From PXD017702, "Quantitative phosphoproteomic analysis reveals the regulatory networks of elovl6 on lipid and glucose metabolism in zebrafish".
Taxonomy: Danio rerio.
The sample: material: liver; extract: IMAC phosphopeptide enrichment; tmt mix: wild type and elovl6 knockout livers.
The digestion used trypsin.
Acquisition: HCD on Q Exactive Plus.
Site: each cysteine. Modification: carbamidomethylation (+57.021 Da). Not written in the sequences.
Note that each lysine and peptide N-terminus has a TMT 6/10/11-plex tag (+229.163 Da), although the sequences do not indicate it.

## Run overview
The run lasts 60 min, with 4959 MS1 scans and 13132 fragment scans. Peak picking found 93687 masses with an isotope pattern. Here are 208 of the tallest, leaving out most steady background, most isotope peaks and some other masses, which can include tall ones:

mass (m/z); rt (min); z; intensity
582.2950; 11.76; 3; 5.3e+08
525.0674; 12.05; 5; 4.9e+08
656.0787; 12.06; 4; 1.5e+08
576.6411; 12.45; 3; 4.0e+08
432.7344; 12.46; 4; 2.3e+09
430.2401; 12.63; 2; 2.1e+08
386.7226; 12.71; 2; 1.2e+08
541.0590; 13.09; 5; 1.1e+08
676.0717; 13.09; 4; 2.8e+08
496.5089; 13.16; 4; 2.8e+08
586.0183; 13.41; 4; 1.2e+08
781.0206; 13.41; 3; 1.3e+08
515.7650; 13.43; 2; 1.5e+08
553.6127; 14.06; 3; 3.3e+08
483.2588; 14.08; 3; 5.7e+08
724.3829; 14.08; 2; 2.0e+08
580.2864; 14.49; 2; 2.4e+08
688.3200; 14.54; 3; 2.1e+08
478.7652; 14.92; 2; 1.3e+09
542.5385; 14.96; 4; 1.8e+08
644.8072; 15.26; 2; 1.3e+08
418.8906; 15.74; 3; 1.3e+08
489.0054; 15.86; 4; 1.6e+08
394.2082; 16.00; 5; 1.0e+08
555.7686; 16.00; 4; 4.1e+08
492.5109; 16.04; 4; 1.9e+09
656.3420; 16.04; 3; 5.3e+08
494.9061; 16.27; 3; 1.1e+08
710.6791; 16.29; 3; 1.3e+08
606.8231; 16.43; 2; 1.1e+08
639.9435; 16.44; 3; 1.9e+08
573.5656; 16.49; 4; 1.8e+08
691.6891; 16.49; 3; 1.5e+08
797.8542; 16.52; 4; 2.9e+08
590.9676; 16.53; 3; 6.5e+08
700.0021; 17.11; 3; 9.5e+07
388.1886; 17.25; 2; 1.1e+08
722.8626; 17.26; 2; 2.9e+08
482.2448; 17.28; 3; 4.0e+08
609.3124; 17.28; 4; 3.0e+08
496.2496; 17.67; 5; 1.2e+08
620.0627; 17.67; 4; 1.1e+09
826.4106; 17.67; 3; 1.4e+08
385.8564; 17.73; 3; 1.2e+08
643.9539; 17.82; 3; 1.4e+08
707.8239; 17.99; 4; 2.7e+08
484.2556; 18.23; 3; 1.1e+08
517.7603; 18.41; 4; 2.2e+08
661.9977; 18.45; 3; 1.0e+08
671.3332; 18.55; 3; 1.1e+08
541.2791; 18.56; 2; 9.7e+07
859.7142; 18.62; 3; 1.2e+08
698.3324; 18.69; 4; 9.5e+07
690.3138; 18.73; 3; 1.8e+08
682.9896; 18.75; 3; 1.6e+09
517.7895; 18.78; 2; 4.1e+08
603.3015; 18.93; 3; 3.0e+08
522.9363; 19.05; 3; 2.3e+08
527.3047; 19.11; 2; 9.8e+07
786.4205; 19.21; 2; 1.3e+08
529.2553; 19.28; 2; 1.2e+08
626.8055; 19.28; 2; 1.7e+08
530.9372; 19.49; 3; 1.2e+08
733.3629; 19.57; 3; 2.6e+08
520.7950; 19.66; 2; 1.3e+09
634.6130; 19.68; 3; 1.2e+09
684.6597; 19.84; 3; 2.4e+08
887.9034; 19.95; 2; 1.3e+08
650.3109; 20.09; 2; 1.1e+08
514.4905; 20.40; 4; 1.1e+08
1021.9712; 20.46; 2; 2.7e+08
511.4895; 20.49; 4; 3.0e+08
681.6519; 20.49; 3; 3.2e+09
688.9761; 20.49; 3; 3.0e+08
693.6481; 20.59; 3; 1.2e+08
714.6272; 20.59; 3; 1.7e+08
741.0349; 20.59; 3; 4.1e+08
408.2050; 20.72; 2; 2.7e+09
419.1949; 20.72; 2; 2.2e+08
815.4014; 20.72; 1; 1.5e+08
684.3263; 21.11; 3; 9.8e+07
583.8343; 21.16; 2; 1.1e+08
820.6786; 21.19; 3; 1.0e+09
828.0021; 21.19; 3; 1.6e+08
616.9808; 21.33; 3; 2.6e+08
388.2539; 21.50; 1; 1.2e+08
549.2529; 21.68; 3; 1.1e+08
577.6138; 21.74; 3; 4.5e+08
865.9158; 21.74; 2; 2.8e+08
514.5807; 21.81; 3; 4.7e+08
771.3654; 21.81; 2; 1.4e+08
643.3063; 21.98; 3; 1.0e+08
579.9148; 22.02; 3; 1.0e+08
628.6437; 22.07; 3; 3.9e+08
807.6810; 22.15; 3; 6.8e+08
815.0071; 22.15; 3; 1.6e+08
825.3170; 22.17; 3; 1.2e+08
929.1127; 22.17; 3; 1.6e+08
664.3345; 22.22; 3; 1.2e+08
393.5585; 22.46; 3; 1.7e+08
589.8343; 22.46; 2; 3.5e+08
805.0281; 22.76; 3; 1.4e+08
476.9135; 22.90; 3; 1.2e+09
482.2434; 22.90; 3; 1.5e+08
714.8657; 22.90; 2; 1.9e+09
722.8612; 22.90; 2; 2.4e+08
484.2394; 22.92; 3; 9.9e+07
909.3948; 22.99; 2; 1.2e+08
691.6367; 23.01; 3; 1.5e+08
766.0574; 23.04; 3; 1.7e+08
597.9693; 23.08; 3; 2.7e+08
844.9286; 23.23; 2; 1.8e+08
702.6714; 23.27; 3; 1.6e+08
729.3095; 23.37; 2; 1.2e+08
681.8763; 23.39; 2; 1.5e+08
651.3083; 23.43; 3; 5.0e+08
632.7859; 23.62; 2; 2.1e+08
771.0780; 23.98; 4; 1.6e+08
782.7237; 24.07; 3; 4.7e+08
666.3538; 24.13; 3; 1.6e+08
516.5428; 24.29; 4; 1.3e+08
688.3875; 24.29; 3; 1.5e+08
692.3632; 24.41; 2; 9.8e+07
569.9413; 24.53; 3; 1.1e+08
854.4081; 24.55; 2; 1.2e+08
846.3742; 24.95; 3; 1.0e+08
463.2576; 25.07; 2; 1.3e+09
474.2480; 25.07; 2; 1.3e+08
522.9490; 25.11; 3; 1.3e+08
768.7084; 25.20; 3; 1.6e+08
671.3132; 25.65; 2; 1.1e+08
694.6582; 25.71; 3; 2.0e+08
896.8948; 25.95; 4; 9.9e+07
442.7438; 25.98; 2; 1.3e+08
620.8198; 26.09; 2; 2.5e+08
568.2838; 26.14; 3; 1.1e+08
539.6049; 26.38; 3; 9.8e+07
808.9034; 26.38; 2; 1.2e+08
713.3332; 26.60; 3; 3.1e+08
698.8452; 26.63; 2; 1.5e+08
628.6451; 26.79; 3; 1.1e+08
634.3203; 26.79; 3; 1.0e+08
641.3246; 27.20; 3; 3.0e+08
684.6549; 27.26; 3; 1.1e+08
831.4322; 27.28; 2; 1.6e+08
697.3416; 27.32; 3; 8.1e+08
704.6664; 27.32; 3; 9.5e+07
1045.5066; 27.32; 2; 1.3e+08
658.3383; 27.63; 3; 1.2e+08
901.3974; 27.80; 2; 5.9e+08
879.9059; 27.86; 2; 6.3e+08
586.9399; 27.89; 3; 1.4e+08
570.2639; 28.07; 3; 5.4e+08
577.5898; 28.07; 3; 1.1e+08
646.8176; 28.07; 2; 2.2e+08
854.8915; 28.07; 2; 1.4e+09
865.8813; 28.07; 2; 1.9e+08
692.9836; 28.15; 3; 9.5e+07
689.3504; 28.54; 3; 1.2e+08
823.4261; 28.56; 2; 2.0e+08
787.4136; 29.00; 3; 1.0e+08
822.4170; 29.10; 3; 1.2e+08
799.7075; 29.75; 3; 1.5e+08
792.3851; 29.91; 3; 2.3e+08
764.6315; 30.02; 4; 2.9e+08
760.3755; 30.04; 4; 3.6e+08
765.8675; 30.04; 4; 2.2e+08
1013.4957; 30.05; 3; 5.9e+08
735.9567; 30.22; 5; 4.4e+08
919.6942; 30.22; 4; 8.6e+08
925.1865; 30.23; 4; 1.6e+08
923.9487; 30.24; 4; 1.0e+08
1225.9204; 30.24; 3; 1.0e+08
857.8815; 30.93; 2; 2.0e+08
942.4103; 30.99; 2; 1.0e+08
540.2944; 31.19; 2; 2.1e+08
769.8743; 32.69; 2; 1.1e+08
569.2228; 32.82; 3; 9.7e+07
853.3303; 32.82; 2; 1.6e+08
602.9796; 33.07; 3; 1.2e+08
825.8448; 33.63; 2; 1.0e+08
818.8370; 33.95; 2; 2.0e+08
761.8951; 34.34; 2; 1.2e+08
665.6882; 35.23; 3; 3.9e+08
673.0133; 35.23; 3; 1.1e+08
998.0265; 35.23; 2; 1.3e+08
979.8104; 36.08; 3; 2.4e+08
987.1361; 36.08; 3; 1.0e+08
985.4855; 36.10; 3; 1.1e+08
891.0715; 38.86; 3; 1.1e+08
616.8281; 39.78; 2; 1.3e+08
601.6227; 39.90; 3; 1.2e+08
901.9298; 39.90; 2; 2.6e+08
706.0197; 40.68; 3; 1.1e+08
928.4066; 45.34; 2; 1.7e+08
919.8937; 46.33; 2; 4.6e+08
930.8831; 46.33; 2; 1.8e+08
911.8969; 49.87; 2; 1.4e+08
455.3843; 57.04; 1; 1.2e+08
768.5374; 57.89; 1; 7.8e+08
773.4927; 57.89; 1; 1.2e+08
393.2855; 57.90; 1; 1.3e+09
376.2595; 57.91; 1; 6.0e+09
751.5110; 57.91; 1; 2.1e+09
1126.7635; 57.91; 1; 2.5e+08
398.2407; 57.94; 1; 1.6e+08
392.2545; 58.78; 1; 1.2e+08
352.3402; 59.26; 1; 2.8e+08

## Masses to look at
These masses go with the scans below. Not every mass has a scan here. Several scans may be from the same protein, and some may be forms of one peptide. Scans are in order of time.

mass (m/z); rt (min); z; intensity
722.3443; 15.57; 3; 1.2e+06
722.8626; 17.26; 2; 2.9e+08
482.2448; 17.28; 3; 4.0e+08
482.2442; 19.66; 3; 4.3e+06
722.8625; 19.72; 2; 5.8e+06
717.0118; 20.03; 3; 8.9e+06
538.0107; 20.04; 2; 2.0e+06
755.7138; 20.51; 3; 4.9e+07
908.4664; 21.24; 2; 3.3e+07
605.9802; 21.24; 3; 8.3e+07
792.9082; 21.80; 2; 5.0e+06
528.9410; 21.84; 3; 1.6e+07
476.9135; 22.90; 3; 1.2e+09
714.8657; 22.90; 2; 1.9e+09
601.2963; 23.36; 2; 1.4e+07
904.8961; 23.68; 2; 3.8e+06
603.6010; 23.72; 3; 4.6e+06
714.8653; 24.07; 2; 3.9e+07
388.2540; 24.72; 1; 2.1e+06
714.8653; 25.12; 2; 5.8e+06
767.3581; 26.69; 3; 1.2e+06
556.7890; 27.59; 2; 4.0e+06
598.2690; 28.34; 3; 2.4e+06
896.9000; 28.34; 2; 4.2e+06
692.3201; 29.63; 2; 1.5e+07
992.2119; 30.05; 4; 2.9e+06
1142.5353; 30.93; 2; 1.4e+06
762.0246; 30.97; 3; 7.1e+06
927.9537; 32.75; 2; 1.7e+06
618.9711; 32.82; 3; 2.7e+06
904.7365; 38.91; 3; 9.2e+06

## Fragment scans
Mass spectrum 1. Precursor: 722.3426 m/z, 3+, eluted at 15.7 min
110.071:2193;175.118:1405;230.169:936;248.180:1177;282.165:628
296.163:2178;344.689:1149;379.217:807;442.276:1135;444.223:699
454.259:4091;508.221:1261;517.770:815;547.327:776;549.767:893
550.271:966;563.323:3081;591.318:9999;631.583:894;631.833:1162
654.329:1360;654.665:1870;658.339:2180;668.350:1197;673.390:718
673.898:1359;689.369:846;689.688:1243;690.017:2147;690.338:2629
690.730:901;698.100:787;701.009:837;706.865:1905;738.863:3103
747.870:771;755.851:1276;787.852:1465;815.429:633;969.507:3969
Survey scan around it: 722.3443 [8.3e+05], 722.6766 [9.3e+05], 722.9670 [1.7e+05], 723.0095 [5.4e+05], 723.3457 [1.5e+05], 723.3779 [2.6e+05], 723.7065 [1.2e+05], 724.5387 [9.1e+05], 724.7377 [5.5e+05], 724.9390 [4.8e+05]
Peak assignments:
* 110.071 = immonium H
* 175.118 = y(1)
* 230.169 = intact tag
* 296.163 = b(3)++
* 344.689 = b(4)++
* 442.276 = y(4)
* 454.259 = b(2)
* 549.767 = b(8)-H3PO4++
* 550.271 = b(8)-H3PO4++ isotope
* 563.323 = a(3)
* 591.318 = b(3)
* 689.688 = precursor-H3PO4+++
* 690.017 = precursor-H3PO4+++ isotope
* 690.338 = y(14)-H3PO4++
* 701.009 = precursor-CH4SO+++
* 738.863 = y(15)-H3PO4++
* 755.851 = y(15)-CH4SO++
* 787.852 = y(15)++
* 815.429 = y(8)
* 969.507 = y(10)
Shortlist:
1) SHHPPPM[Oxidation]S[Phospho]PGSTGQPLGR - probable

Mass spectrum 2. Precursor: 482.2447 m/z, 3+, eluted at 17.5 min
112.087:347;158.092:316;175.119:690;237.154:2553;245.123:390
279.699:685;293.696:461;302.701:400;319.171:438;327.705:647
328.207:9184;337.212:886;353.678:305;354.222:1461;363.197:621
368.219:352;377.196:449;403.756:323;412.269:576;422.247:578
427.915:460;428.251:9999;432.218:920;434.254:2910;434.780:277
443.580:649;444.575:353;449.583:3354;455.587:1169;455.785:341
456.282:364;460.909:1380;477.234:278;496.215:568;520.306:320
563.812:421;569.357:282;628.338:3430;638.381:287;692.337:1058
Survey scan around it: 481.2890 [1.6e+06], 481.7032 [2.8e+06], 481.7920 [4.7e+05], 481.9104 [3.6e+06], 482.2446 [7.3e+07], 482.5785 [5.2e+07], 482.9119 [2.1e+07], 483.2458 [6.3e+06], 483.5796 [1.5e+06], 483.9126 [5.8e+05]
Peak assignments:
* 112.087 = immonium R-NH3
* 158.092 = y(1)-NH3
* 175.119 = y(1)
* 237.154 = b(2)++
* 245.123 = y(2)-NH3
* 293.696 = b(3)++
* 328.207 = b(4)-H3PO4++
* 377.196 = b(4)++
* 432.218 = y(4)-CH4SO
* 449.583 = precursor-H3PO4+++
* 460.909 = precursor-CH4SO+++
* 496.215 = y(4)
* 569.357 = b(3)-NH3
* 628.338 = y(6)-CH4SO
* 692.337 = y(6)
Shortlist:
1) SRLS[Phospho]PVSM[Oxidation]SR - confident

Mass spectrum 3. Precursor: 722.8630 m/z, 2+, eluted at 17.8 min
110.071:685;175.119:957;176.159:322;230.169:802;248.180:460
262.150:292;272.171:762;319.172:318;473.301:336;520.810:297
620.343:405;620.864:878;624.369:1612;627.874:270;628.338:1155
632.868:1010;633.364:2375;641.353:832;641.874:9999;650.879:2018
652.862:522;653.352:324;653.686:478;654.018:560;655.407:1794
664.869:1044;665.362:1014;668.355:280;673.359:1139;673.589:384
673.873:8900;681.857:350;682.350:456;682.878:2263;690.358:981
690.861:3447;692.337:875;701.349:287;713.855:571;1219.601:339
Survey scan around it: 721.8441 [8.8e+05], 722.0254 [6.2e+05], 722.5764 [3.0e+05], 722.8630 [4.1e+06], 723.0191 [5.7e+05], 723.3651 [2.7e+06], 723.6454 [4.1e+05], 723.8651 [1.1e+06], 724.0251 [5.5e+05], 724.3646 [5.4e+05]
Peak assignments:
* 175.119 = y(1)
* 230.169 = intact tag
* 262.150 = y(2)
* 473.301 = b(2)
* 628.338 = y(6)-CH4SO
* 655.407 = b(4)-H3PO4
* 673.873 = precursor-H3PO4++
* 690.861 = precursor-CH4SO++
* 692.337 = y(6)
* 713.855 = precursor-H2O++
Shortlist:
1) SRLS[Phospho]PVSM[Oxidation]SR - probable

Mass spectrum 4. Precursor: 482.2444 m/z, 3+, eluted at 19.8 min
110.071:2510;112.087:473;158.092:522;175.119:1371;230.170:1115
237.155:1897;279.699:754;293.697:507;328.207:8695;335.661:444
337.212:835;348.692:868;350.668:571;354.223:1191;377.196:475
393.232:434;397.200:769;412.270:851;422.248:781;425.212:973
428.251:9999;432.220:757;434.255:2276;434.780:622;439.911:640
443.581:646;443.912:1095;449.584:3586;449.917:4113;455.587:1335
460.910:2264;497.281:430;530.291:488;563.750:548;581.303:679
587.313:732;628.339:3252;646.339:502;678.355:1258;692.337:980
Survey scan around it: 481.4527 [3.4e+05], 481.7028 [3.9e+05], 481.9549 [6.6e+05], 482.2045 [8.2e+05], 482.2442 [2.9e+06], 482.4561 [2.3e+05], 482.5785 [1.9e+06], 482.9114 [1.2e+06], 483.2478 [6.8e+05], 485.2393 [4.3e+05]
The same precursor as scan 2, but 2 min later. Shared peaks include scan 2's b(2)++, b(3)++, b(4)++, y(1) and y(6).
Peak assignments:
* 112.087 = immonium R-NH3
* 158.092 = y(1)-NH3
* 175.119 = y(1)
* 230.170 = intact tag
* 237.155 = b(2)++
* 293.697 = b(3)++
* 328.207 = b(4)-H3PO4++
* 377.196 = b(4)++
* 432.220 = y(4)-CH4SO
* 449.584 = precursor-H3PO4+++
* 449.917 = precursor-H3PO4+++ isotope
* 460.910 = precursor-CH4SO+++
* 628.339 = y(6)-CH4SO
* 692.337 = y(6)
Shortlist:
1) SRLS[Phospho]PVSM[Oxidation]SR - probable

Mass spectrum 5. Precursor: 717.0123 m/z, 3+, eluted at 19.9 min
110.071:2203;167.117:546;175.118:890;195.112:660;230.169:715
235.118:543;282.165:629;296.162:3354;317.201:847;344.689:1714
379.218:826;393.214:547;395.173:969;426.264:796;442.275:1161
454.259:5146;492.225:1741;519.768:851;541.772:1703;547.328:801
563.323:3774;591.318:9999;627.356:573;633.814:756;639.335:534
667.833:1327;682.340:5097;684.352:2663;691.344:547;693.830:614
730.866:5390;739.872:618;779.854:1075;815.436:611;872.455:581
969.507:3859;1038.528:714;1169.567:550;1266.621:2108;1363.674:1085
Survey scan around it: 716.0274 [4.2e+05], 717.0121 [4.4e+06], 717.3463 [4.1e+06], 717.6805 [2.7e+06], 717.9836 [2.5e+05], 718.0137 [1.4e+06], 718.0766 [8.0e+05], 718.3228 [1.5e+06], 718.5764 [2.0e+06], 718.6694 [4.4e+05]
Compared with scan 1, the neutral mass is about 15.99 Da lighter. Recurring here: that scan's b(2), b(3), b(3)++, b(4)++, y(1), y(4), y(8) and y(10). Shifted by that mass, divided by the ion's charge: scan 1's y(15)++ to 779.854.
Peak assignments:
* 110.071 = immonium H
* 167.117 = internal PP-CO
* 175.118 = y(1)
* 195.112 = internal PP
* 230.169 = intact tag
* 235.118 = internal HP
* 296.162 = b(3)++
* 317.201 = b(1)
* 344.689 = b(4)++
* 393.214 = b(5)++
* 426.264 = a(2)
* 442.275 = y(4)
* 454.259 = b(2)
* 519.768 = y(11)-H3PO4++
* 541.772 = b(8)-H3PO4++
* 563.323 = a(3)
* 591.318 = b(3)
* 627.356 = y(6)
* 633.814 = y(13)-H3PO4++
* 682.340 = y(14)-H3PO4++
* 684.352 = precursor-H3PO4+++
* 730.866 = y(15)-H3PO4++
* 779.854 = y(15)++
* 815.436 = y(8)
* 872.455 = y(9)
* 969.507 = y(10)
* 1038.528 = y(11)-H3PO4
* 1169.567 = y(12)-H3PO4
* 1266.621 = y(13)-H3PO4
* 1363.674 = y(14)-H3PO4
Shortlist:
1) SHHPPPMS[Phospho]PGSTGQPLGR - confident

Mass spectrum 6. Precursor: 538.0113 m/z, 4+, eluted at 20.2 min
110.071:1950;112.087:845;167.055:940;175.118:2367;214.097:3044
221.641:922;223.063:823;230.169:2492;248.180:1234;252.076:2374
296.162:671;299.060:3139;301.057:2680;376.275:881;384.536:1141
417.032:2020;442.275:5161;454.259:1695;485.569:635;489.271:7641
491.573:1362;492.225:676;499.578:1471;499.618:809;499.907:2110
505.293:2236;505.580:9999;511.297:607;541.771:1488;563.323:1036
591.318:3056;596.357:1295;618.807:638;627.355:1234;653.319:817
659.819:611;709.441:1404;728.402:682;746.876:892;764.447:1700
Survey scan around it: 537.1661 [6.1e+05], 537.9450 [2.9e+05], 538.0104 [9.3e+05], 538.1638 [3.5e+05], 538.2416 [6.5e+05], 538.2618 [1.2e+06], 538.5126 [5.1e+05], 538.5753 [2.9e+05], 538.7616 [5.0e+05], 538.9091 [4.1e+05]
Same neutral mass as scan 5, at another charge and at about the same time. Shared peaks include scan 5's b(2), b(3), b(3)++, y(1), y(4) and y(6).
Peak assignments:
* 110.071 = immonium H
* 112.087 = immonium R-NH3
* 175.118 = y(1)
* 221.641 = y(4)++
* 230.169 = intact tag
* 296.162 = b(3)++
* 442.275 = y(4)
* 454.259 = b(2)
* 541.771 = b(8)-H3PO4++
* 563.323 = a(3)
* 591.318 = b(3)
* 618.807 = b(10)-H3PO4++
* 627.355 = y(6)
* 728.402 = y(7)
Shortlist:
1) SHHPPPMS[Phospho]PGSTGQPLGR - probable

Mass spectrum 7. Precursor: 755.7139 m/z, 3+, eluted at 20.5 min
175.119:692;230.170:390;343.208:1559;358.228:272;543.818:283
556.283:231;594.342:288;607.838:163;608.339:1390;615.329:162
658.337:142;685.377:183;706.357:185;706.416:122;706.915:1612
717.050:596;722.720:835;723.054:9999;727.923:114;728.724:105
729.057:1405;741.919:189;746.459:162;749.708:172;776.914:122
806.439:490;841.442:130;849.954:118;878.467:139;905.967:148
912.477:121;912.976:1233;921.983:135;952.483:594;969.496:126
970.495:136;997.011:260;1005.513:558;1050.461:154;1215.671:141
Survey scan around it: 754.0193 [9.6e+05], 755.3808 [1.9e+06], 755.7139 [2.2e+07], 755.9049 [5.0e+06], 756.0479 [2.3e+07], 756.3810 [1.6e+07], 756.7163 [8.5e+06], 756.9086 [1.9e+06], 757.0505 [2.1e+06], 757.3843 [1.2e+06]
Peak assignments:
* 175.119 = y(1)
* 230.170 = intact tag
* 343.208 = y(3)
* 358.228 = b(1)
* 543.818 = b(5)++
* 556.283 = y(6)-H3PO4
* 608.339 = b(6)++
* 615.329 = b(3)
* 685.377 = b(8)++
* 723.054 = precursor-H3PO4+++
* 741.919 = b(9)++
* 749.708 = precursor-H2O+++
* 776.914 = y(13)-H3PO4++
* 806.439 = b(10)++
* 841.442 = b(11)-NH3++
* 849.954 = b(11)++
* 878.467 = b(12)++
* 912.976 = b(13)-H3PO4++
* 952.483 = y(10)-H3PO4
* 1050.461 = y(10)
* 1215.671 = b(6)
Shortlist:
1) QQENKEPGLESGS[Phospho]PAR - confident

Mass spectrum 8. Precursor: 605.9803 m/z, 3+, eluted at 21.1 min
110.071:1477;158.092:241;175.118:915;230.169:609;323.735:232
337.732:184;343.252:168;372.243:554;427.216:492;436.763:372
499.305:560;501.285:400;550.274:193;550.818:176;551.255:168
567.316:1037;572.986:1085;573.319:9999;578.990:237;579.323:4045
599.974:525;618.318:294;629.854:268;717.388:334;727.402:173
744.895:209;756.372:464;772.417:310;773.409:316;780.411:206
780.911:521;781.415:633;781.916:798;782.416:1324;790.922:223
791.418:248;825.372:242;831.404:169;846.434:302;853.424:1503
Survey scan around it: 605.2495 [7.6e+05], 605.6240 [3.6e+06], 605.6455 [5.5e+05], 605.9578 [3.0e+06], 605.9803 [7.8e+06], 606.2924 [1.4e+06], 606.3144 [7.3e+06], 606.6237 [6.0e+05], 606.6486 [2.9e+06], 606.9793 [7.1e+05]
Peak assignments:
* 158.092 = y(1)-NH3
* 175.118 = y(1)
* 230.169 = intact tag
* 337.732 = b(2)++
* 372.243 = b(3)-H3PO4++
* 436.763 = b(4)-H3PO4++
* 501.285 = b(5)-H3PO4++
* 550.274 = b(5)++
* 550.818 = b(6)-H3PO4++
* 573.319 = precursor-H3PO4+++
* 599.974 = precursor-H2O+++
* 618.318 = y(6)
* 629.854 = b(8)-H3PO4++
* 717.388 = y(7)
* 772.417 = b(11)-H3PO4++
* 846.434 = y(8)
Shortlist:
1) SKS[Phospho]EEVGTVGER - likely
2) S[Phospho]KSEEVGTVGER - unlikely
Too few site-determining ions to place the modification firmly.

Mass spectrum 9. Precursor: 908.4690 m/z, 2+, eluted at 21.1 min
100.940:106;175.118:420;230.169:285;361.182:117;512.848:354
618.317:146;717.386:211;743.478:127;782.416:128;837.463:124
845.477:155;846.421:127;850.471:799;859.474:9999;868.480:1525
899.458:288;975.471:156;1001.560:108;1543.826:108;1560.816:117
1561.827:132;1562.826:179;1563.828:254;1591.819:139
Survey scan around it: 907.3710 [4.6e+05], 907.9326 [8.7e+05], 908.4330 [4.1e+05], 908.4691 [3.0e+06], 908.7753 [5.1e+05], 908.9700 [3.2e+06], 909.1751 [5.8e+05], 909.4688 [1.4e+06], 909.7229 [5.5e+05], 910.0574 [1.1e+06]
Peak assignments:
* 175.118 = y(1)
* 230.169 = intact tag
* 361.182 = y(3)
* 618.317 = y(6)
* 717.386 = y(7)
* 743.478 = b(3)-H3PO4
* 846.421 = y(8)
* 859.474 = precursor-H3PO4++
* 899.458 = precursor-H2O++
* 975.471 = y(9)
* 1001.560 = b(5)-H3PO4
* 1543.826 = b(11)-H3PO4
Shortlist:
1) S[Phospho]KSEEVGTVGER - possible
2) SKS[Phospho]EEVGTVGER - possible
Too few site-determining ions to place the modification firmly.

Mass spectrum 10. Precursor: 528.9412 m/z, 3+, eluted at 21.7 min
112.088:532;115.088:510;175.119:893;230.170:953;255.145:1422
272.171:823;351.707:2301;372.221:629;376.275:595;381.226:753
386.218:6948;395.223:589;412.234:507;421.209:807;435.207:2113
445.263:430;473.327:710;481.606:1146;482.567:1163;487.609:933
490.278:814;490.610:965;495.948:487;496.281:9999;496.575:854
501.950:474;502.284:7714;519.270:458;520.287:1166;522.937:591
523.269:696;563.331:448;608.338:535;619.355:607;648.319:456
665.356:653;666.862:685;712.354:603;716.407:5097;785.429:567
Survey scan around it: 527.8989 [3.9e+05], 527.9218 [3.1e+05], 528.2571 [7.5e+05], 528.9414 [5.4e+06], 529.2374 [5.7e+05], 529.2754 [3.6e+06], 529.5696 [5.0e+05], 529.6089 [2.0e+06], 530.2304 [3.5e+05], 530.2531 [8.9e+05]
Peak assignments:
* 112.088 = immonium R-NH3
* 175.119 = y(1)
* 230.170 = intact tag
* 255.145 = y(2)-NH3
* 272.171 = y(2)
* 351.707 = b(4)++
* 386.218 = b(5)-H3PO4++
* 435.207 = b(5)++
* 445.263 = b(2)
* 496.281 = precursor-H3PO4+++
* 520.287 = y(4)
* 522.937 = precursor-H2O+++
* 523.269 = precursor-NH3+++
* 608.338 = b(9)-H3PO4++
* 619.355 = y(5)
* 648.319 = b(9)-H2O++
* 716.407 = y(6)
* 785.429 = y(7)-H3PO4
Shortlist:
1) TNTRS[Phospho]PVFTPR - confident

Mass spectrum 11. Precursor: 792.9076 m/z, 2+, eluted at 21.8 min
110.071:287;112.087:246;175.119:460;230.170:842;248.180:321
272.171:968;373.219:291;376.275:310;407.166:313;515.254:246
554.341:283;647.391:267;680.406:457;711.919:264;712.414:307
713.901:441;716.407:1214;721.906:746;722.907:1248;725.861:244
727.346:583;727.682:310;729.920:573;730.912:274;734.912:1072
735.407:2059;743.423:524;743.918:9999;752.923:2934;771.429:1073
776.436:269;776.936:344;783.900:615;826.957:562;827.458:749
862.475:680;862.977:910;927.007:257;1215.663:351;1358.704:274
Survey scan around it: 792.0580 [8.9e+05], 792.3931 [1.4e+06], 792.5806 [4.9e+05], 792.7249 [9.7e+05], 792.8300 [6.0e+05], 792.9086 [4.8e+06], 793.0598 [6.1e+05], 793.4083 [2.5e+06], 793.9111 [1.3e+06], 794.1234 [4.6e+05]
Same neutral mass as scan 10, in a different charge state and at about the same time. The peaks in common include scan 10's y(1), y(2) and y(6).
Peak assignments:
* 112.087 = immonium R-NH3
* 175.119 = y(1)
* 230.170 = intact tag
* 272.171 = y(2)
* 373.219 = y(3)
* 716.407 = y(6)
* 743.918 = precursor-H3PO4++
* 771.429 = b(5)-H3PO4
* 783.900 = precursor-H2O++
* 1215.663 = b(9)-H3PO4
Shortlist:
1) TNTRS[Phospho]PVFTPR - likely
2) T[Phospho]NTRSPVFTPR - unlikely
Too few site-determining ions to place the modification firmly.

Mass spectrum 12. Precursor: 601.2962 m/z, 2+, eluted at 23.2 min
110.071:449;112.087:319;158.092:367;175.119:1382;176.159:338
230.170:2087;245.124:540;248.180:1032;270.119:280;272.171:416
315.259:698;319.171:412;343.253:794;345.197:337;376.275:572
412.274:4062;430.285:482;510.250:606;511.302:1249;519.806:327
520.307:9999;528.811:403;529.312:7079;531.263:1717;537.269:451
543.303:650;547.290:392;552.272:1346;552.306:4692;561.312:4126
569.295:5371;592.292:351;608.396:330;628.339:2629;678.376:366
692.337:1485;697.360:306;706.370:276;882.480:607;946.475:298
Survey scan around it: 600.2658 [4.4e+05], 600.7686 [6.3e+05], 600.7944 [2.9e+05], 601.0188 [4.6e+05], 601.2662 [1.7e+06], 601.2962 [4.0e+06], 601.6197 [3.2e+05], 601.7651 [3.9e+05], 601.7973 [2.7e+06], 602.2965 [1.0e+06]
Peak assignments:
* 112.087 = immonium R-NH3
* 158.092 = y(1)-NH3
* 175.119 = y(1)
* 230.170 = intact tag
* 245.124 = y(2)-NH3
* 315.259 = a(1)
* 343.253 = b(1)
* 412.274 = b(2)-H3PO4
* 510.250 = b(2)
* 552.306 = precursor-H3PO4++
* 569.295 = precursor-CH4SO++
* 592.292 = precursor-H2O++
* 608.396 = b(4)-H3PO4
* 628.339 = y(6)-CH4SO
* 678.376 = a(4)
* 692.337 = y(6)
* 706.370 = b(4)
Shortlist:
1) LS[Phospho]PVSM[Oxidation]SR - confident

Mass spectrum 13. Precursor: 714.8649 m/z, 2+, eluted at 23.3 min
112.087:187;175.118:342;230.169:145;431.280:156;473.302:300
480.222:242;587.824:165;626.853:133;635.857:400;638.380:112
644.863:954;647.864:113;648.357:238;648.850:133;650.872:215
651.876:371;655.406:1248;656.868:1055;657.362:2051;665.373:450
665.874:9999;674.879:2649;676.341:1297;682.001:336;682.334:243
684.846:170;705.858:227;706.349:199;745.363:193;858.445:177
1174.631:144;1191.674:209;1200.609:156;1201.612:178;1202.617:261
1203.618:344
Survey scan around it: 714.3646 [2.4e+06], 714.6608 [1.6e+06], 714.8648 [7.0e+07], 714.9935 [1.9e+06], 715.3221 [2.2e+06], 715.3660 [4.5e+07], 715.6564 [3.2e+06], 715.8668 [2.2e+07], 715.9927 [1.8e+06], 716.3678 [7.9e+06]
Compared with scan 3, the neutral mass is about 16.00 Da lighter. Recurring here: scan 3's b(2) and y(1). Moved by the same mass: scan 3's y(6) to 676.341.
Peak assignments:
* 112.087 = immonium R-NH3
* 175.118 = y(1)
* 230.169 = intact tag
* 473.302 = b(2)
* 480.222 = y(4)
* 655.406 = b(4)-H3PO4
* 665.874 = precursor-H3PO4++
* 676.341 = y(6)
* 705.858 = precursor-H2O++
* 706.349 = precursor-NH3++
* 745.363 = y(7)-H3PO4
* 858.445 = y(8)-H3PO4
Shortlist:
1) SRLS[Phospho]PVSMSR - confident

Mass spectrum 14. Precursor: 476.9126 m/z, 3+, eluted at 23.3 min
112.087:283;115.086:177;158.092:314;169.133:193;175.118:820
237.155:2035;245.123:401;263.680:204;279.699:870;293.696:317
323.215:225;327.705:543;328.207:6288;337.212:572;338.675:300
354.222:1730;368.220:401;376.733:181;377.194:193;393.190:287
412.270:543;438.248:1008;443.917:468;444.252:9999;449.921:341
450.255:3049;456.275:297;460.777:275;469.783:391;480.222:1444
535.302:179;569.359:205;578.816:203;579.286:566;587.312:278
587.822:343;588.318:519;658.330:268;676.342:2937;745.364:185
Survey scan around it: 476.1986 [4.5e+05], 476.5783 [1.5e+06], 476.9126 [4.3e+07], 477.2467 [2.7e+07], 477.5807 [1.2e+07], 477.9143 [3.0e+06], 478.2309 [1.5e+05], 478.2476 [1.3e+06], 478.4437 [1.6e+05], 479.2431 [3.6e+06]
The same neutral mass as scan 13, in a different charge state and at about the same time. Shared peaks include that scan's y(1), y(4) and y(6).
Peak assignments:
* 112.087 = immonium R-NH3
* 158.092 = y(1)-NH3
* 175.118 = y(1)
* 237.155 = b(2)++
* 245.123 = y(2)-NH3
* 293.696 = b(3)++
* 328.207 = b(4)-H3PO4++
* 338.675 = y(6)++
* 376.733 = b(5)-H3PO4++
* 377.194 = b(4)++
* 393.190 = y(3)
* 444.252 = precursor-H3PO4+++
* 456.275 = b(2)-NH3
* 469.783 = b(7)-H3PO4++
* 480.222 = y(4)
* 535.302 = b(8)-H3PO4++
* 569.359 = b(3)-NH3
* 578.816 = b(9)-H3PO4++
* 579.286 = y(5)
* 658.330 = y(6)-H2O
* 676.342 = y(6)
* 745.364 = y(7)-H3PO4
Shortlist:
1) SRLS[Phospho]PVSMSR - confident

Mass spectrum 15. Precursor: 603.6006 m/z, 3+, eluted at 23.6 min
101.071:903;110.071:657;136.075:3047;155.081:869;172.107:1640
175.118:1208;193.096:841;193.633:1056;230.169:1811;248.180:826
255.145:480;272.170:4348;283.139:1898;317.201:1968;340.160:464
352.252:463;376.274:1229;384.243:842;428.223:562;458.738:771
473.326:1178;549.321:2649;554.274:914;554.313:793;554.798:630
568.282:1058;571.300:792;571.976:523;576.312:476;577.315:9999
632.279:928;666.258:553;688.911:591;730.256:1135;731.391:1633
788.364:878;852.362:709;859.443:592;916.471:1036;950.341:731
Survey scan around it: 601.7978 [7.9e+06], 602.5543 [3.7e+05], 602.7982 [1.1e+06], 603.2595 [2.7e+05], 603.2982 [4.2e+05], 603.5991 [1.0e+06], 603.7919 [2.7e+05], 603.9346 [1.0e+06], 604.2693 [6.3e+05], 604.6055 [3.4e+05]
Peak assignments:
* 101.071 = immonium Q
* 136.075 = immonium Y
* 155.081 = internal PG
* 175.118 = y(1)
* 230.169 = intact tag
* 255.145 = y(2)-NH3
* 272.170 = y(2)
* 283.139 = internal PGQ
* 317.201 = b(1)
* 340.160 = internal PGQG
* 428.223 = y(4)-H3PO4
* 549.321 = a(3)
* 577.315 = b(3)
* 632.279 = y(6)-H3PO4
* 666.258 = y(6)-CH4SO
* 730.256 = y(6)
* 731.391 = b(5)
* 852.362 = y(8)-H3PO4
* 859.443 = b(6)
* 916.471 = b(7)
* 950.341 = y(8)
Shortlist:
1) SPYPGQGYGM[Oxidation]SS[Phospho]PR - probable
2) SPYPGQGYGM[Oxidation]S[Phospho]SPR - unlikely
Too few site-determining ions to place the modification firmly.

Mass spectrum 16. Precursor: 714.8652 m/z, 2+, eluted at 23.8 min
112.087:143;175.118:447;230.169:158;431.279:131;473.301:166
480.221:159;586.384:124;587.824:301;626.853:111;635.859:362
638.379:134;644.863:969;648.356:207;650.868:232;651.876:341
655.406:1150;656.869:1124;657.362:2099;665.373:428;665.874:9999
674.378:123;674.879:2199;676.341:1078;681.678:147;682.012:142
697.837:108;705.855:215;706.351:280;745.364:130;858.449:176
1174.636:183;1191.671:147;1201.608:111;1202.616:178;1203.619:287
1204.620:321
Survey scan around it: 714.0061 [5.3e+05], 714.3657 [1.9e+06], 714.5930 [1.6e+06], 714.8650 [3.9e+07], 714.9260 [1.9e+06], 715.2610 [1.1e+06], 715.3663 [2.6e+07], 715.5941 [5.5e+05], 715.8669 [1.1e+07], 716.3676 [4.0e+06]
Same neutral mass as scan 14, at another charge. The peaks in common include scan 14's y(1), y(4) and y(6).
Peak assignments:
* 112.087 = immonium R-NH3
* 175.118 = y(1)
* 230.169 = intact tag
* 473.301 = b(2)
* 480.221 = y(4)
* 586.384 = b(3)
* 655.406 = b(4)-H3PO4
* 665.874 = precursor-H3PO4++
* 676.341 = y(6)
* 705.855 = precursor-H2O++
* 706.351 = precursor-NH3++
* 745.364 = y(7)-H3PO4
* 858.449 = y(8)-H3PO4
Shortlist:
1) SRLS[Phospho]PVSMSR - confident

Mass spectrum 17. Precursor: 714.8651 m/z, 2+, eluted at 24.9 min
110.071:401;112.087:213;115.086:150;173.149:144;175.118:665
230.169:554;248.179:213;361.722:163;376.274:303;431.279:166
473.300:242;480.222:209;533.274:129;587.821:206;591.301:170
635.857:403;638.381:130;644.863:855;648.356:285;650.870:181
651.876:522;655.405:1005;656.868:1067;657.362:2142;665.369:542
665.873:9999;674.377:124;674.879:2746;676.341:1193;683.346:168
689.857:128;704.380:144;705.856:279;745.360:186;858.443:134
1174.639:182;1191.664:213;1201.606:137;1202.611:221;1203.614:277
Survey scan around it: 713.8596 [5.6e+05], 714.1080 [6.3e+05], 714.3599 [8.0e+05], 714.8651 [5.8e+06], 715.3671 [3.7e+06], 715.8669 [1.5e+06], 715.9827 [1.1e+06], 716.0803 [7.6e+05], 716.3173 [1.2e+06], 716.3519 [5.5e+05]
The same precursor as scan 16. Recurring here: that scan's b(2), y(1), y(4) and y(6).
Peak assignments:
* 112.087 = immonium R-NH3
* 175.118 = y(1)
* 230.169 = intact tag
* 473.300 = b(2)
* 480.222 = y(4)
* 655.405 = b(4)-H3PO4
* 665.873 = precursor-H3PO4++
* 676.341 = y(6)
* 705.856 = precursor-H2O++
* 745.360 = y(7)-H3PO4
* 858.443 = y(8)-H3PO4
Shortlist:
1) SRLS[Phospho]PVSMSR - confident

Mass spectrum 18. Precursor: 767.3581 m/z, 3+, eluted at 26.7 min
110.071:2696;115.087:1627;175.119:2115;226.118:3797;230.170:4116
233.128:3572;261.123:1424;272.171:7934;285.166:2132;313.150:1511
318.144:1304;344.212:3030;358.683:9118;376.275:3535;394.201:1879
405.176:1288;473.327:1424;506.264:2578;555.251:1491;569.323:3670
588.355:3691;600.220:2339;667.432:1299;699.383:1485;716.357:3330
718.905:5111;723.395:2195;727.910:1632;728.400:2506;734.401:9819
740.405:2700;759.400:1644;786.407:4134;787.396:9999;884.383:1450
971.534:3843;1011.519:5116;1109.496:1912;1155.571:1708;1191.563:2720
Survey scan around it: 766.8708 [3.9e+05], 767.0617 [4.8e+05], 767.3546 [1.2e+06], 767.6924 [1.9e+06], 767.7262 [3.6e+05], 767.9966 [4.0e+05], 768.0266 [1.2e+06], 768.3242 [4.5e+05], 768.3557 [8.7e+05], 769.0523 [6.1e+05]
Peak assignments:
* 175.119 = y(1)
* 226.118 = internal PQ
* 230.170 = intact tag
* 233.128 = internal PY-CO
* 261.123 = internal PY
* 272.171 = y(2)
* 313.150 = internal SPQ
* 318.144 = internal PYG
* 344.212 = b(1)
* 405.176 = internal PYGS
* 506.264 = y(10)-H3PO4++
* 555.251 = y(10)++
* 569.323 = b(3)
* 699.383 = y(7)-H3PO4
* 716.357 = b(4)
* 723.395 = b(5)-CH4SO
* 759.400 = a(5)
* 786.407 = y(8)-H3PO4
* 787.396 = b(5)
* 884.383 = y(8)
* 1011.519 = y(10)-H3PO4
* 1109.496 = y(10)
* 1155.571 = y(12)-H3PO4
* 1191.563 = b(9)
Shortlist:
1) NPQM[Oxidation]APYGSPQSSSALS[Phospho]PR - probable
2) NPQM[Oxidation]APYGSPQSSS[Phospho]ALSPR - unlikely
Too few site-determining ions to place the modification firmly.

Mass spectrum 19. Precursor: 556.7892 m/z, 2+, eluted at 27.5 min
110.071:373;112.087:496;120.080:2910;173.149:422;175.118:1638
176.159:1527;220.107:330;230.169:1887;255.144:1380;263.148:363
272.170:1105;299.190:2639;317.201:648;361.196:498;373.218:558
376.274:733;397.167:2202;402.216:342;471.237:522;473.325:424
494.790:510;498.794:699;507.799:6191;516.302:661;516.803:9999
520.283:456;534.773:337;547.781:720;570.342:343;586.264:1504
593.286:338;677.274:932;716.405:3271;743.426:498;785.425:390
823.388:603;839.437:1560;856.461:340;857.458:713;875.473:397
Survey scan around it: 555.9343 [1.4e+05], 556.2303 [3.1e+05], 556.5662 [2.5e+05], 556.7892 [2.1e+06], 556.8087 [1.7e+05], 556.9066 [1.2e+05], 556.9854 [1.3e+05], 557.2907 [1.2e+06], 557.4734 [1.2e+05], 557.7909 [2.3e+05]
Relative to scan 10, this peptide measures about 472.24 Da lighter. The peaks in common include scan 10's y(1), y(2), y(4) and y(6).
Peak assignments:
* 112.087 = immonium R-NH3
* 120.080 = immonium F
* 175.118 = y(1)
* 230.169 = intact tag
* 255.144 = y(2)-NH3
* 272.170 = y(2)
* 373.218 = y(3)
* 397.167 = b(1)
* 507.799 = precursor-H3PO4++
* 520.283 = y(4)
* 547.781 = precursor-H2O++
* 593.286 = b(3)
* 716.405 = y(6)
* 743.426 = b(5)-H3PO4
* 823.388 = b(5)-H2O
Shortlist:
1) S[Phospho]PVFTPR - confident

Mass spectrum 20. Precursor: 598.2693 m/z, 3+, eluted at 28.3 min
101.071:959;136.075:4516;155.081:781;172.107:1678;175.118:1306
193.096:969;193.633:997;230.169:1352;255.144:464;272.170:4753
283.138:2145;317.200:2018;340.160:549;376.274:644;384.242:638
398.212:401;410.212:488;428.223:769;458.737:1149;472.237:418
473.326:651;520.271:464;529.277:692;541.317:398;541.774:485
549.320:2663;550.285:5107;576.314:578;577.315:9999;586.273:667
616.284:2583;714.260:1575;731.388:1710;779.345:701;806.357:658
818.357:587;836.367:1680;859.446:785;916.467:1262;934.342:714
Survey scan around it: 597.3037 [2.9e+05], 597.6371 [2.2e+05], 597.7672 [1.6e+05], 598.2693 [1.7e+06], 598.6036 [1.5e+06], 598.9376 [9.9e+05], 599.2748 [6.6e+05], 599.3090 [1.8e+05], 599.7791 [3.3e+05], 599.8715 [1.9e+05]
Compared with scan 15, the neutral mass is about 15.99 Da lighter. Recurring here: that scan's b(1), b(3), b(5), b(6), b(7), y(1) and y(2). Moved by the same mass: that scan's y(6) to 714.260, y(8) to 934.342.
Peak assignments:
* 101.071 = immonium Q
* 136.075 = immonium Y
* 155.081 = internal PG
* 175.118 = y(1)
* 230.169 = intact tag
* 255.144 = y(2)-NH3
* 272.170 = y(2)
* 283.138 = internal PGQ
* 317.200 = b(1)
* 340.160 = internal PGQG
* 428.223 = y(4)-H3PO4
* 549.320 = a(3)
* 577.315 = b(3)
* 616.284 = y(6)-H3PO4
* 714.260 = y(6)
* 731.388 = b(5)
* 779.345 = y(7)-H3PO4
* 836.367 = y(8)-H3PO4
* 859.446 = b(6)
* 916.467 = b(7)
* 934.342 = y(8)
Shortlist:
1) SPYPGQGYGMSS[Phospho]PR - probable
2) SPYPGQGYGMS[Phospho]SPR - unlikely
Too few site-determining ions to place the modification firmly.

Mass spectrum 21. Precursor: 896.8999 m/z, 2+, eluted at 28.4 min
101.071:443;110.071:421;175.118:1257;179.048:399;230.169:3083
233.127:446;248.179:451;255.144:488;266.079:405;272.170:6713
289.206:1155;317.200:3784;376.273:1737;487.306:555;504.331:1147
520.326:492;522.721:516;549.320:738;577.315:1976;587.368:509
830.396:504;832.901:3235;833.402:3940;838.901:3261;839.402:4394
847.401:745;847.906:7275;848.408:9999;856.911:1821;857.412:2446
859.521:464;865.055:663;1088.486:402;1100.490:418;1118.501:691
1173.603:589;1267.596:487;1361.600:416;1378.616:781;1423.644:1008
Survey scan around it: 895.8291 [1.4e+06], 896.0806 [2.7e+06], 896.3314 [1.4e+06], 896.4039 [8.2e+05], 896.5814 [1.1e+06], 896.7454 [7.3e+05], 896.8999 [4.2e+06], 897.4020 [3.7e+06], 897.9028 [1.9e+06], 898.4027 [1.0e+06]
Same neutral mass as scan 20, in a different charge state and at about the same time. Shared peaks include scan 20's b(1), b(3), y(1) and y(2).
Peak assignments:
* 101.071 = immonium Q
* 175.118 = y(1)
* 230.169 = intact tag
* 255.144 = y(2)-NH3
* 272.170 = y(2)
* 289.206 = a(1)
* 317.200 = b(1)
* 549.320 = a(3)
* 577.315 = b(3)
* 847.906 = precursor-H3PO4++
* 848.408 = precursor-H3PO4++ isotope
* 1118.501 = y(11)-H3PO4
* 1267.596 = b(10)
* 1378.616 = y(13)-H3PO4
* 1423.644 = b(12)-H3PO4
Shortlist:
1) SPYPGQGYGMSS[Phospho]PR - probable

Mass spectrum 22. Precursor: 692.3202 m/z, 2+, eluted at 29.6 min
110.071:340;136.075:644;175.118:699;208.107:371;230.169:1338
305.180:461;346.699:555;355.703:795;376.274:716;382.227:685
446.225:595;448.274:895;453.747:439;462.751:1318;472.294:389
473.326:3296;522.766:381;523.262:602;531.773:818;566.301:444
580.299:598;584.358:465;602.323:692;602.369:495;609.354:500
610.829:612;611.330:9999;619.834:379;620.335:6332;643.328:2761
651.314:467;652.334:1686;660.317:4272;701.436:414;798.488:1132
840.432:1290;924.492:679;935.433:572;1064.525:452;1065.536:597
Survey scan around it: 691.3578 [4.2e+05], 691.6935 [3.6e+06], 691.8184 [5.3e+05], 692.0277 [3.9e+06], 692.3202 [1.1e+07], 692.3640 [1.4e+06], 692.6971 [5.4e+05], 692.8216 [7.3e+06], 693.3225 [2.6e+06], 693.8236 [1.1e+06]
Peak assignments:
* 136.075 = immonium Y
* 175.118 = y(1)
* 230.169 = intact tag
* 446.225 = b(2)-H3PO4
* 523.262 = y(4)
* 643.328 = precursor-H3PO4++
* 660.317 = precursor-CH4SO++
* 840.432 = y(7)
Shortlist:
1) M[Oxidation]S[Phospho]GFIYQGR - probable

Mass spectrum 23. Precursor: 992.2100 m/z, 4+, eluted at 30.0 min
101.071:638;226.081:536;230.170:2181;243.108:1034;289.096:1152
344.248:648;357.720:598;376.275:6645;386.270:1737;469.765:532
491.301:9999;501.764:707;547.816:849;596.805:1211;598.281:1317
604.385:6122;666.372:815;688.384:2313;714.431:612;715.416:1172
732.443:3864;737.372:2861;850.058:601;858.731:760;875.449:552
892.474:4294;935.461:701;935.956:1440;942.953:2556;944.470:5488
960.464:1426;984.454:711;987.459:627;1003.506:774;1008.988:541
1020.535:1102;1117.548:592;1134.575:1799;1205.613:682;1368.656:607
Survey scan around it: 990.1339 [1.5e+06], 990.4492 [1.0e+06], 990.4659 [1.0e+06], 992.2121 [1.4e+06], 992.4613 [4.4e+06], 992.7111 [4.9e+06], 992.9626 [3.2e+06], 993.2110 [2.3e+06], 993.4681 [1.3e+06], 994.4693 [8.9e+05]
Peak assignments:
* 101.071 = immonium Q
* 230.170 = intact tag
* 243.108 = internal NQ
* 289.096 = internal QC
* 357.720 = y(4)-H2O++
* 376.275 = y(1)
* 386.270 = b(1)
* 469.765 = b(7)-H3PO4++
* 491.301 = y(2)
* 501.764 = y(6)-H2O++
* 547.816 = b(8)-H3PO4++
* 596.805 = b(8)++
* 604.385 = y(3)
* 714.431 = y(4)-H2O
* 715.416 = y(4)-NH3
* 732.443 = y(4)
* 737.372 = b(11)-H3PO4++
* 875.449 = y(5)-NH3
* 892.474 = y(5)
* 1003.506 = y(6)-NH3
* 1008.988 = b(16)-H3PO4++
* 1020.535 = y(6)
* 1117.548 = y(7)-NH3
* 1134.575 = y(7)
* 1205.613 = y(8)
Shortlist:
1) RPST[Phospho]PTSRPTT[Phospho]PMLSDSGNTTDAANQCQIDK - unlikely
2) RPS[Phospho]TPTSRPTT[Phospho]PMLSDSGNTTDAANQCQIDK - unlikely
3) RPSTPTS[Phospho]RPTT[Phospho]PMLSDSGNTTDAANQCQIDK - unlikely
4) RPST[Phospho]PTSRPT[Phospho]TPMLSDSGNTTDAANQCQIDK - unlikely
Too few site-determining ions to place the modification firmly.

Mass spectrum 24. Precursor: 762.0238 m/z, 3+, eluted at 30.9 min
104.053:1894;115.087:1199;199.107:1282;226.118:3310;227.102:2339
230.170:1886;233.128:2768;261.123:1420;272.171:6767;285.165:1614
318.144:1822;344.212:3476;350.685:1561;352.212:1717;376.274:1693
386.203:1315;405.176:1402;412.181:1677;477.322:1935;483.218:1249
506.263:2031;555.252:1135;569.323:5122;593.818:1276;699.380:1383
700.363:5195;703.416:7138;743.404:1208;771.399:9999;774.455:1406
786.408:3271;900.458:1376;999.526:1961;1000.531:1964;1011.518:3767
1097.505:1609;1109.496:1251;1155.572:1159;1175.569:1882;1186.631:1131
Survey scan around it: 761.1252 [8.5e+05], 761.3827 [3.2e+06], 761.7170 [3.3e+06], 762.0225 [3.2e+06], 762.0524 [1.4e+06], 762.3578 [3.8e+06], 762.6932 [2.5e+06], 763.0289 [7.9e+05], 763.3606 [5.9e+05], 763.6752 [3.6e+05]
Against scan 18, this peptide measures about 16.00 Da lighter. Shared peaks include scan 18's b(1), b(3), y(2), y(10) and y(10)++. Moved by the same mass: scan 18's b(4) to 700.363, b(5) to 771.399, b(9) to 1175.569.
Peak assignments:
* 104.053 = immonium M
* 226.118 = internal PQ
* 230.170 = intact tag
* 233.128 = internal PY-CO
* 261.123 = internal PY
* 272.171 = y(2)
* 318.144 = internal PYG
* 344.212 = b(1)
* 405.176 = internal PYGS
* 506.263 = y(10)-H3PO4++
* 555.252 = y(10)++
* 569.323 = b(3)
* 699.380 = y(7)-H3PO4
* 700.363 = b(4)
* 743.404 = a(5)
* 771.399 = b(5)
* 786.408 = y(8)-H3PO4
* 1011.518 = y(10)-H3PO4
* 1109.496 = y(10)
* 1155.572 = y(12)-H3PO4
* 1175.569 = b(9)
Shortlist:
1) NPQMAPYGSPQSSSALS[Phospho]PR - probable
2) NPQMAPYGSPQSSS[Phospho]ALSPR - unlikely
Too few site-determining ions to place the modification firmly.

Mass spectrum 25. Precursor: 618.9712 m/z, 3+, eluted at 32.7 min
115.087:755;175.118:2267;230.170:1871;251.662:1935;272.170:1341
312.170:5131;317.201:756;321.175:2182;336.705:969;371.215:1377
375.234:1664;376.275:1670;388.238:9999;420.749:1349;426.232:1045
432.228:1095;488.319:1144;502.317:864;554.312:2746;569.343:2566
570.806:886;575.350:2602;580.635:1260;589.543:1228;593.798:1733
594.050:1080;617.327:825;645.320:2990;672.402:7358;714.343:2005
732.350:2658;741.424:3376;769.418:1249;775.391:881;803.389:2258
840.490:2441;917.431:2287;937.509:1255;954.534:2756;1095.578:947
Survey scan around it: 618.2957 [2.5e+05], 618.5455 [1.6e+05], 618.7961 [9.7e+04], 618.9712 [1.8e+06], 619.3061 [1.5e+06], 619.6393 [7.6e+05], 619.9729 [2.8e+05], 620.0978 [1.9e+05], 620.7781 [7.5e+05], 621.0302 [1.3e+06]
Peak assignments:
* 175.118 = y(1)
* 230.170 = intact tag
* 317.201 = b(1)
* 336.705 = y(6)++
* 371.215 = y(7)-H3PO4++
* 375.234 = y(3)
* 388.238 = b(2)
* 420.749 = y(8)-H3PO4++
* 488.319 = y(4)
* 575.350 = y(5)
* 617.327 = a(4)
* 645.320 = b(4)
* 672.402 = y(6)
* 714.343 = b(5)-H2O
* 732.350 = b(5)
* 741.424 = y(7)-H3PO4
* 775.391 = a(6)
* 803.389 = b(6)
* 840.490 = y(8)-H3PO4
* 917.431 = b(7)
* 954.534 = y(9)-H3PO4
Shortlist:
1) SAPCSANVS[Phospho]PSLSLR - confident

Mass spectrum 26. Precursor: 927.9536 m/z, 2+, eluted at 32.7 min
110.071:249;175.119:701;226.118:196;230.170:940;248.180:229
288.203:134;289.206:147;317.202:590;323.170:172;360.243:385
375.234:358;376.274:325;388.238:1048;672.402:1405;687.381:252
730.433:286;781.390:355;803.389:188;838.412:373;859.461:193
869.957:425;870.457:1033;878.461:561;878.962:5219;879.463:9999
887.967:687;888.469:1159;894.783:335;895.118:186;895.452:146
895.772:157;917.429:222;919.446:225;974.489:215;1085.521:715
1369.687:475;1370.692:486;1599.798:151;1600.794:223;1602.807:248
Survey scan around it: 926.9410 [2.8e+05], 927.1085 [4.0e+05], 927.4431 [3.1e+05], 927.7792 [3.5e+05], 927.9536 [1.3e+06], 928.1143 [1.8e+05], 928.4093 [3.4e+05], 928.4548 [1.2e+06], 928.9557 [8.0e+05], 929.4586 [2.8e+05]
The same neutral mass as scan 25, in a different charge state and at about the same time. Recurring here: that scan's b(1), b(2), b(6), b(7), y(1), y(3) and y(6).
Peak assignments:
* 175.119 = y(1)
* 230.170 = intact tag
* 288.203 = y(2)
* 289.206 = a(1)
* 317.202 = b(1)
* 360.243 = a(2)
* 375.234 = y(3)
* 388.238 = b(2)
* 672.402 = y(6)
* 803.389 = b(6)
* 878.962 = precursor-H3PO4++
* 879.463 = precursor-H3PO4++ isotope
* 917.429 = b(7)
* 919.446 = precursor-NH3++
* 1085.521 = b(9)-H3PO4
* 1369.687 = y(13)-H3PO4
* 1370.692 = y(13)-H3PO4 isotope
Shortlist:
1) SAPCSANVS[Phospho]PSLSLR - confident

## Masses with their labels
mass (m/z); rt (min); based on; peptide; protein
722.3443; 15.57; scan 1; SHHPPPM[Oxidation]S[Phospho]PGSTGQPLGR; arid1aa
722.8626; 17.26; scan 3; SRLS[Phospho]PVSM[Oxidation]SR; rbm4.3
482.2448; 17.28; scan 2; SRLS[Phospho]PVSM[Oxidation]SR; rbm4.3
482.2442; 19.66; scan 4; SRLS[Phospho]PVSM[Oxidation]SR; rbm4.3
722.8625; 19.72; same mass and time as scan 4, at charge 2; SRLS[Phospho]PVSM[Oxidation]SR; rbm4.3
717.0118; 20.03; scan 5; SHHPPPMS[Phospho]PGSTGQPLGR; arid1aa
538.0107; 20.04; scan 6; SHHPPPMS[Phospho]PGSTGQPLGR; arid1aa
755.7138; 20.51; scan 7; QQENKEPGLESGS[Phospho]PAR; arid1aa
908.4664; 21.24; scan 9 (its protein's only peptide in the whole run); S[Phospho]KSEEVGTVGER (site uncertain); serbp1b (rests on one peptide)
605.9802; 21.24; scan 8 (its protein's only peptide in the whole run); SKS[Phospho]EEVGTVGER (site uncertain); serbp1b (rests on one peptide)
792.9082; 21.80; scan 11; TNTRS[Phospho]PVFTPR (site uncertain); vav2
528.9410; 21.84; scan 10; TNTRS[Phospho]PVFTPR; vav2
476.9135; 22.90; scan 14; SRLS[Phospho]PVSMSR; rbm4.3
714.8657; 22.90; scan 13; SRLS[Phospho]PVSMSR; rbm4.3
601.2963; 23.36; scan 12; LS[Phospho]PVSM[Oxidation]SR; rbm4.3
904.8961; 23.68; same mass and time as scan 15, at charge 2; SPYPGQGYGM[Oxidation]SS[Phospho]PR (site uncertain); arid1aa
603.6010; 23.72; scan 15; SPYPGQGYGM[Oxidation]SS[Phospho]PR (site uncertain); arid1aa
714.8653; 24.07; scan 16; SRLS[Phospho]PVSMSR; rbm4.3
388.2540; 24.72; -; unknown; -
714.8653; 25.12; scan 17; SRLS[Phospho]PVSMSR; rbm4.3
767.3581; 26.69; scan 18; NPQM[Oxidation]APYGSPQSSSALS[Phospho]PR (site uncertain); arid1aa
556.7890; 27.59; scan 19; S[Phospho]PVFTPR; vav2
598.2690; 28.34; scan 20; SPYPGQGYGMSS[Phospho]PR (site uncertain); arid1aa
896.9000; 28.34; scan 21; SPYPGQGYGMSS[Phospho]PR; arid1aa
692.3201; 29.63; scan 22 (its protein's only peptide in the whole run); M[Oxidation]S[Phospho]GFIYQGR; arhgef6 (rests on one peptide)
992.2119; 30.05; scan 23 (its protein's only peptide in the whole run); RPST[Phospho]PTSRPTT[Phospho]PMLSDSGNTTDAANQCQIDK (only a guess); atm, if the peptide is right (rests on one peptide)
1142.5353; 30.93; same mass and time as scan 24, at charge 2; NPQMAPYGSPQSSSALS[Phospho]PR (site uncertain); arid1aa
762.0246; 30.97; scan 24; NPQMAPYGSPQSSSALS[Phospho]PR (site uncertain); arid1aa
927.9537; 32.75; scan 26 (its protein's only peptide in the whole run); SAPCSANVS[Phospho]PSLSLR; Mitogen-activated protein kinase kinase kinase 11 isoform X1 (A0AC58G2F2) (rests on one peptide)
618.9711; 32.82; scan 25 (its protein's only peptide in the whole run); SAPCSANVS[Phospho]PSLSLR; Mitogen-activated protein kinase kinase kinase 11 isoform X1 (A0AC58G2F2) (rests on one peptide)
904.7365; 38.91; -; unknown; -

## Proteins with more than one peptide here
- Scans 1, 5, 6, 7, 15, 18, 20, 21 and 24: 4 peptides of AT-rich interactive domain-containing protein 1A isoform X1 (arid1aa, A0A8M9PDQ2). These scans cover residues 36-51, 175-188, 281-298 and 720-738 of its 2280 residues.
- Scans 2, 3, 4, 12, 13, 14, 16 and 17: 2 peptides of RNA-binding motif protein 4.3 (rbm4.3, Q6NXC1). These scans cover residues 305-314 of its 341 residues.
- Scans 10, 11 and 19: 2 peptides of Guanine nucleotide exchange factor VAV2 isoform X6 (vav2, A0AB32TC49). These scans cover residues 779-789 of its 851 residues.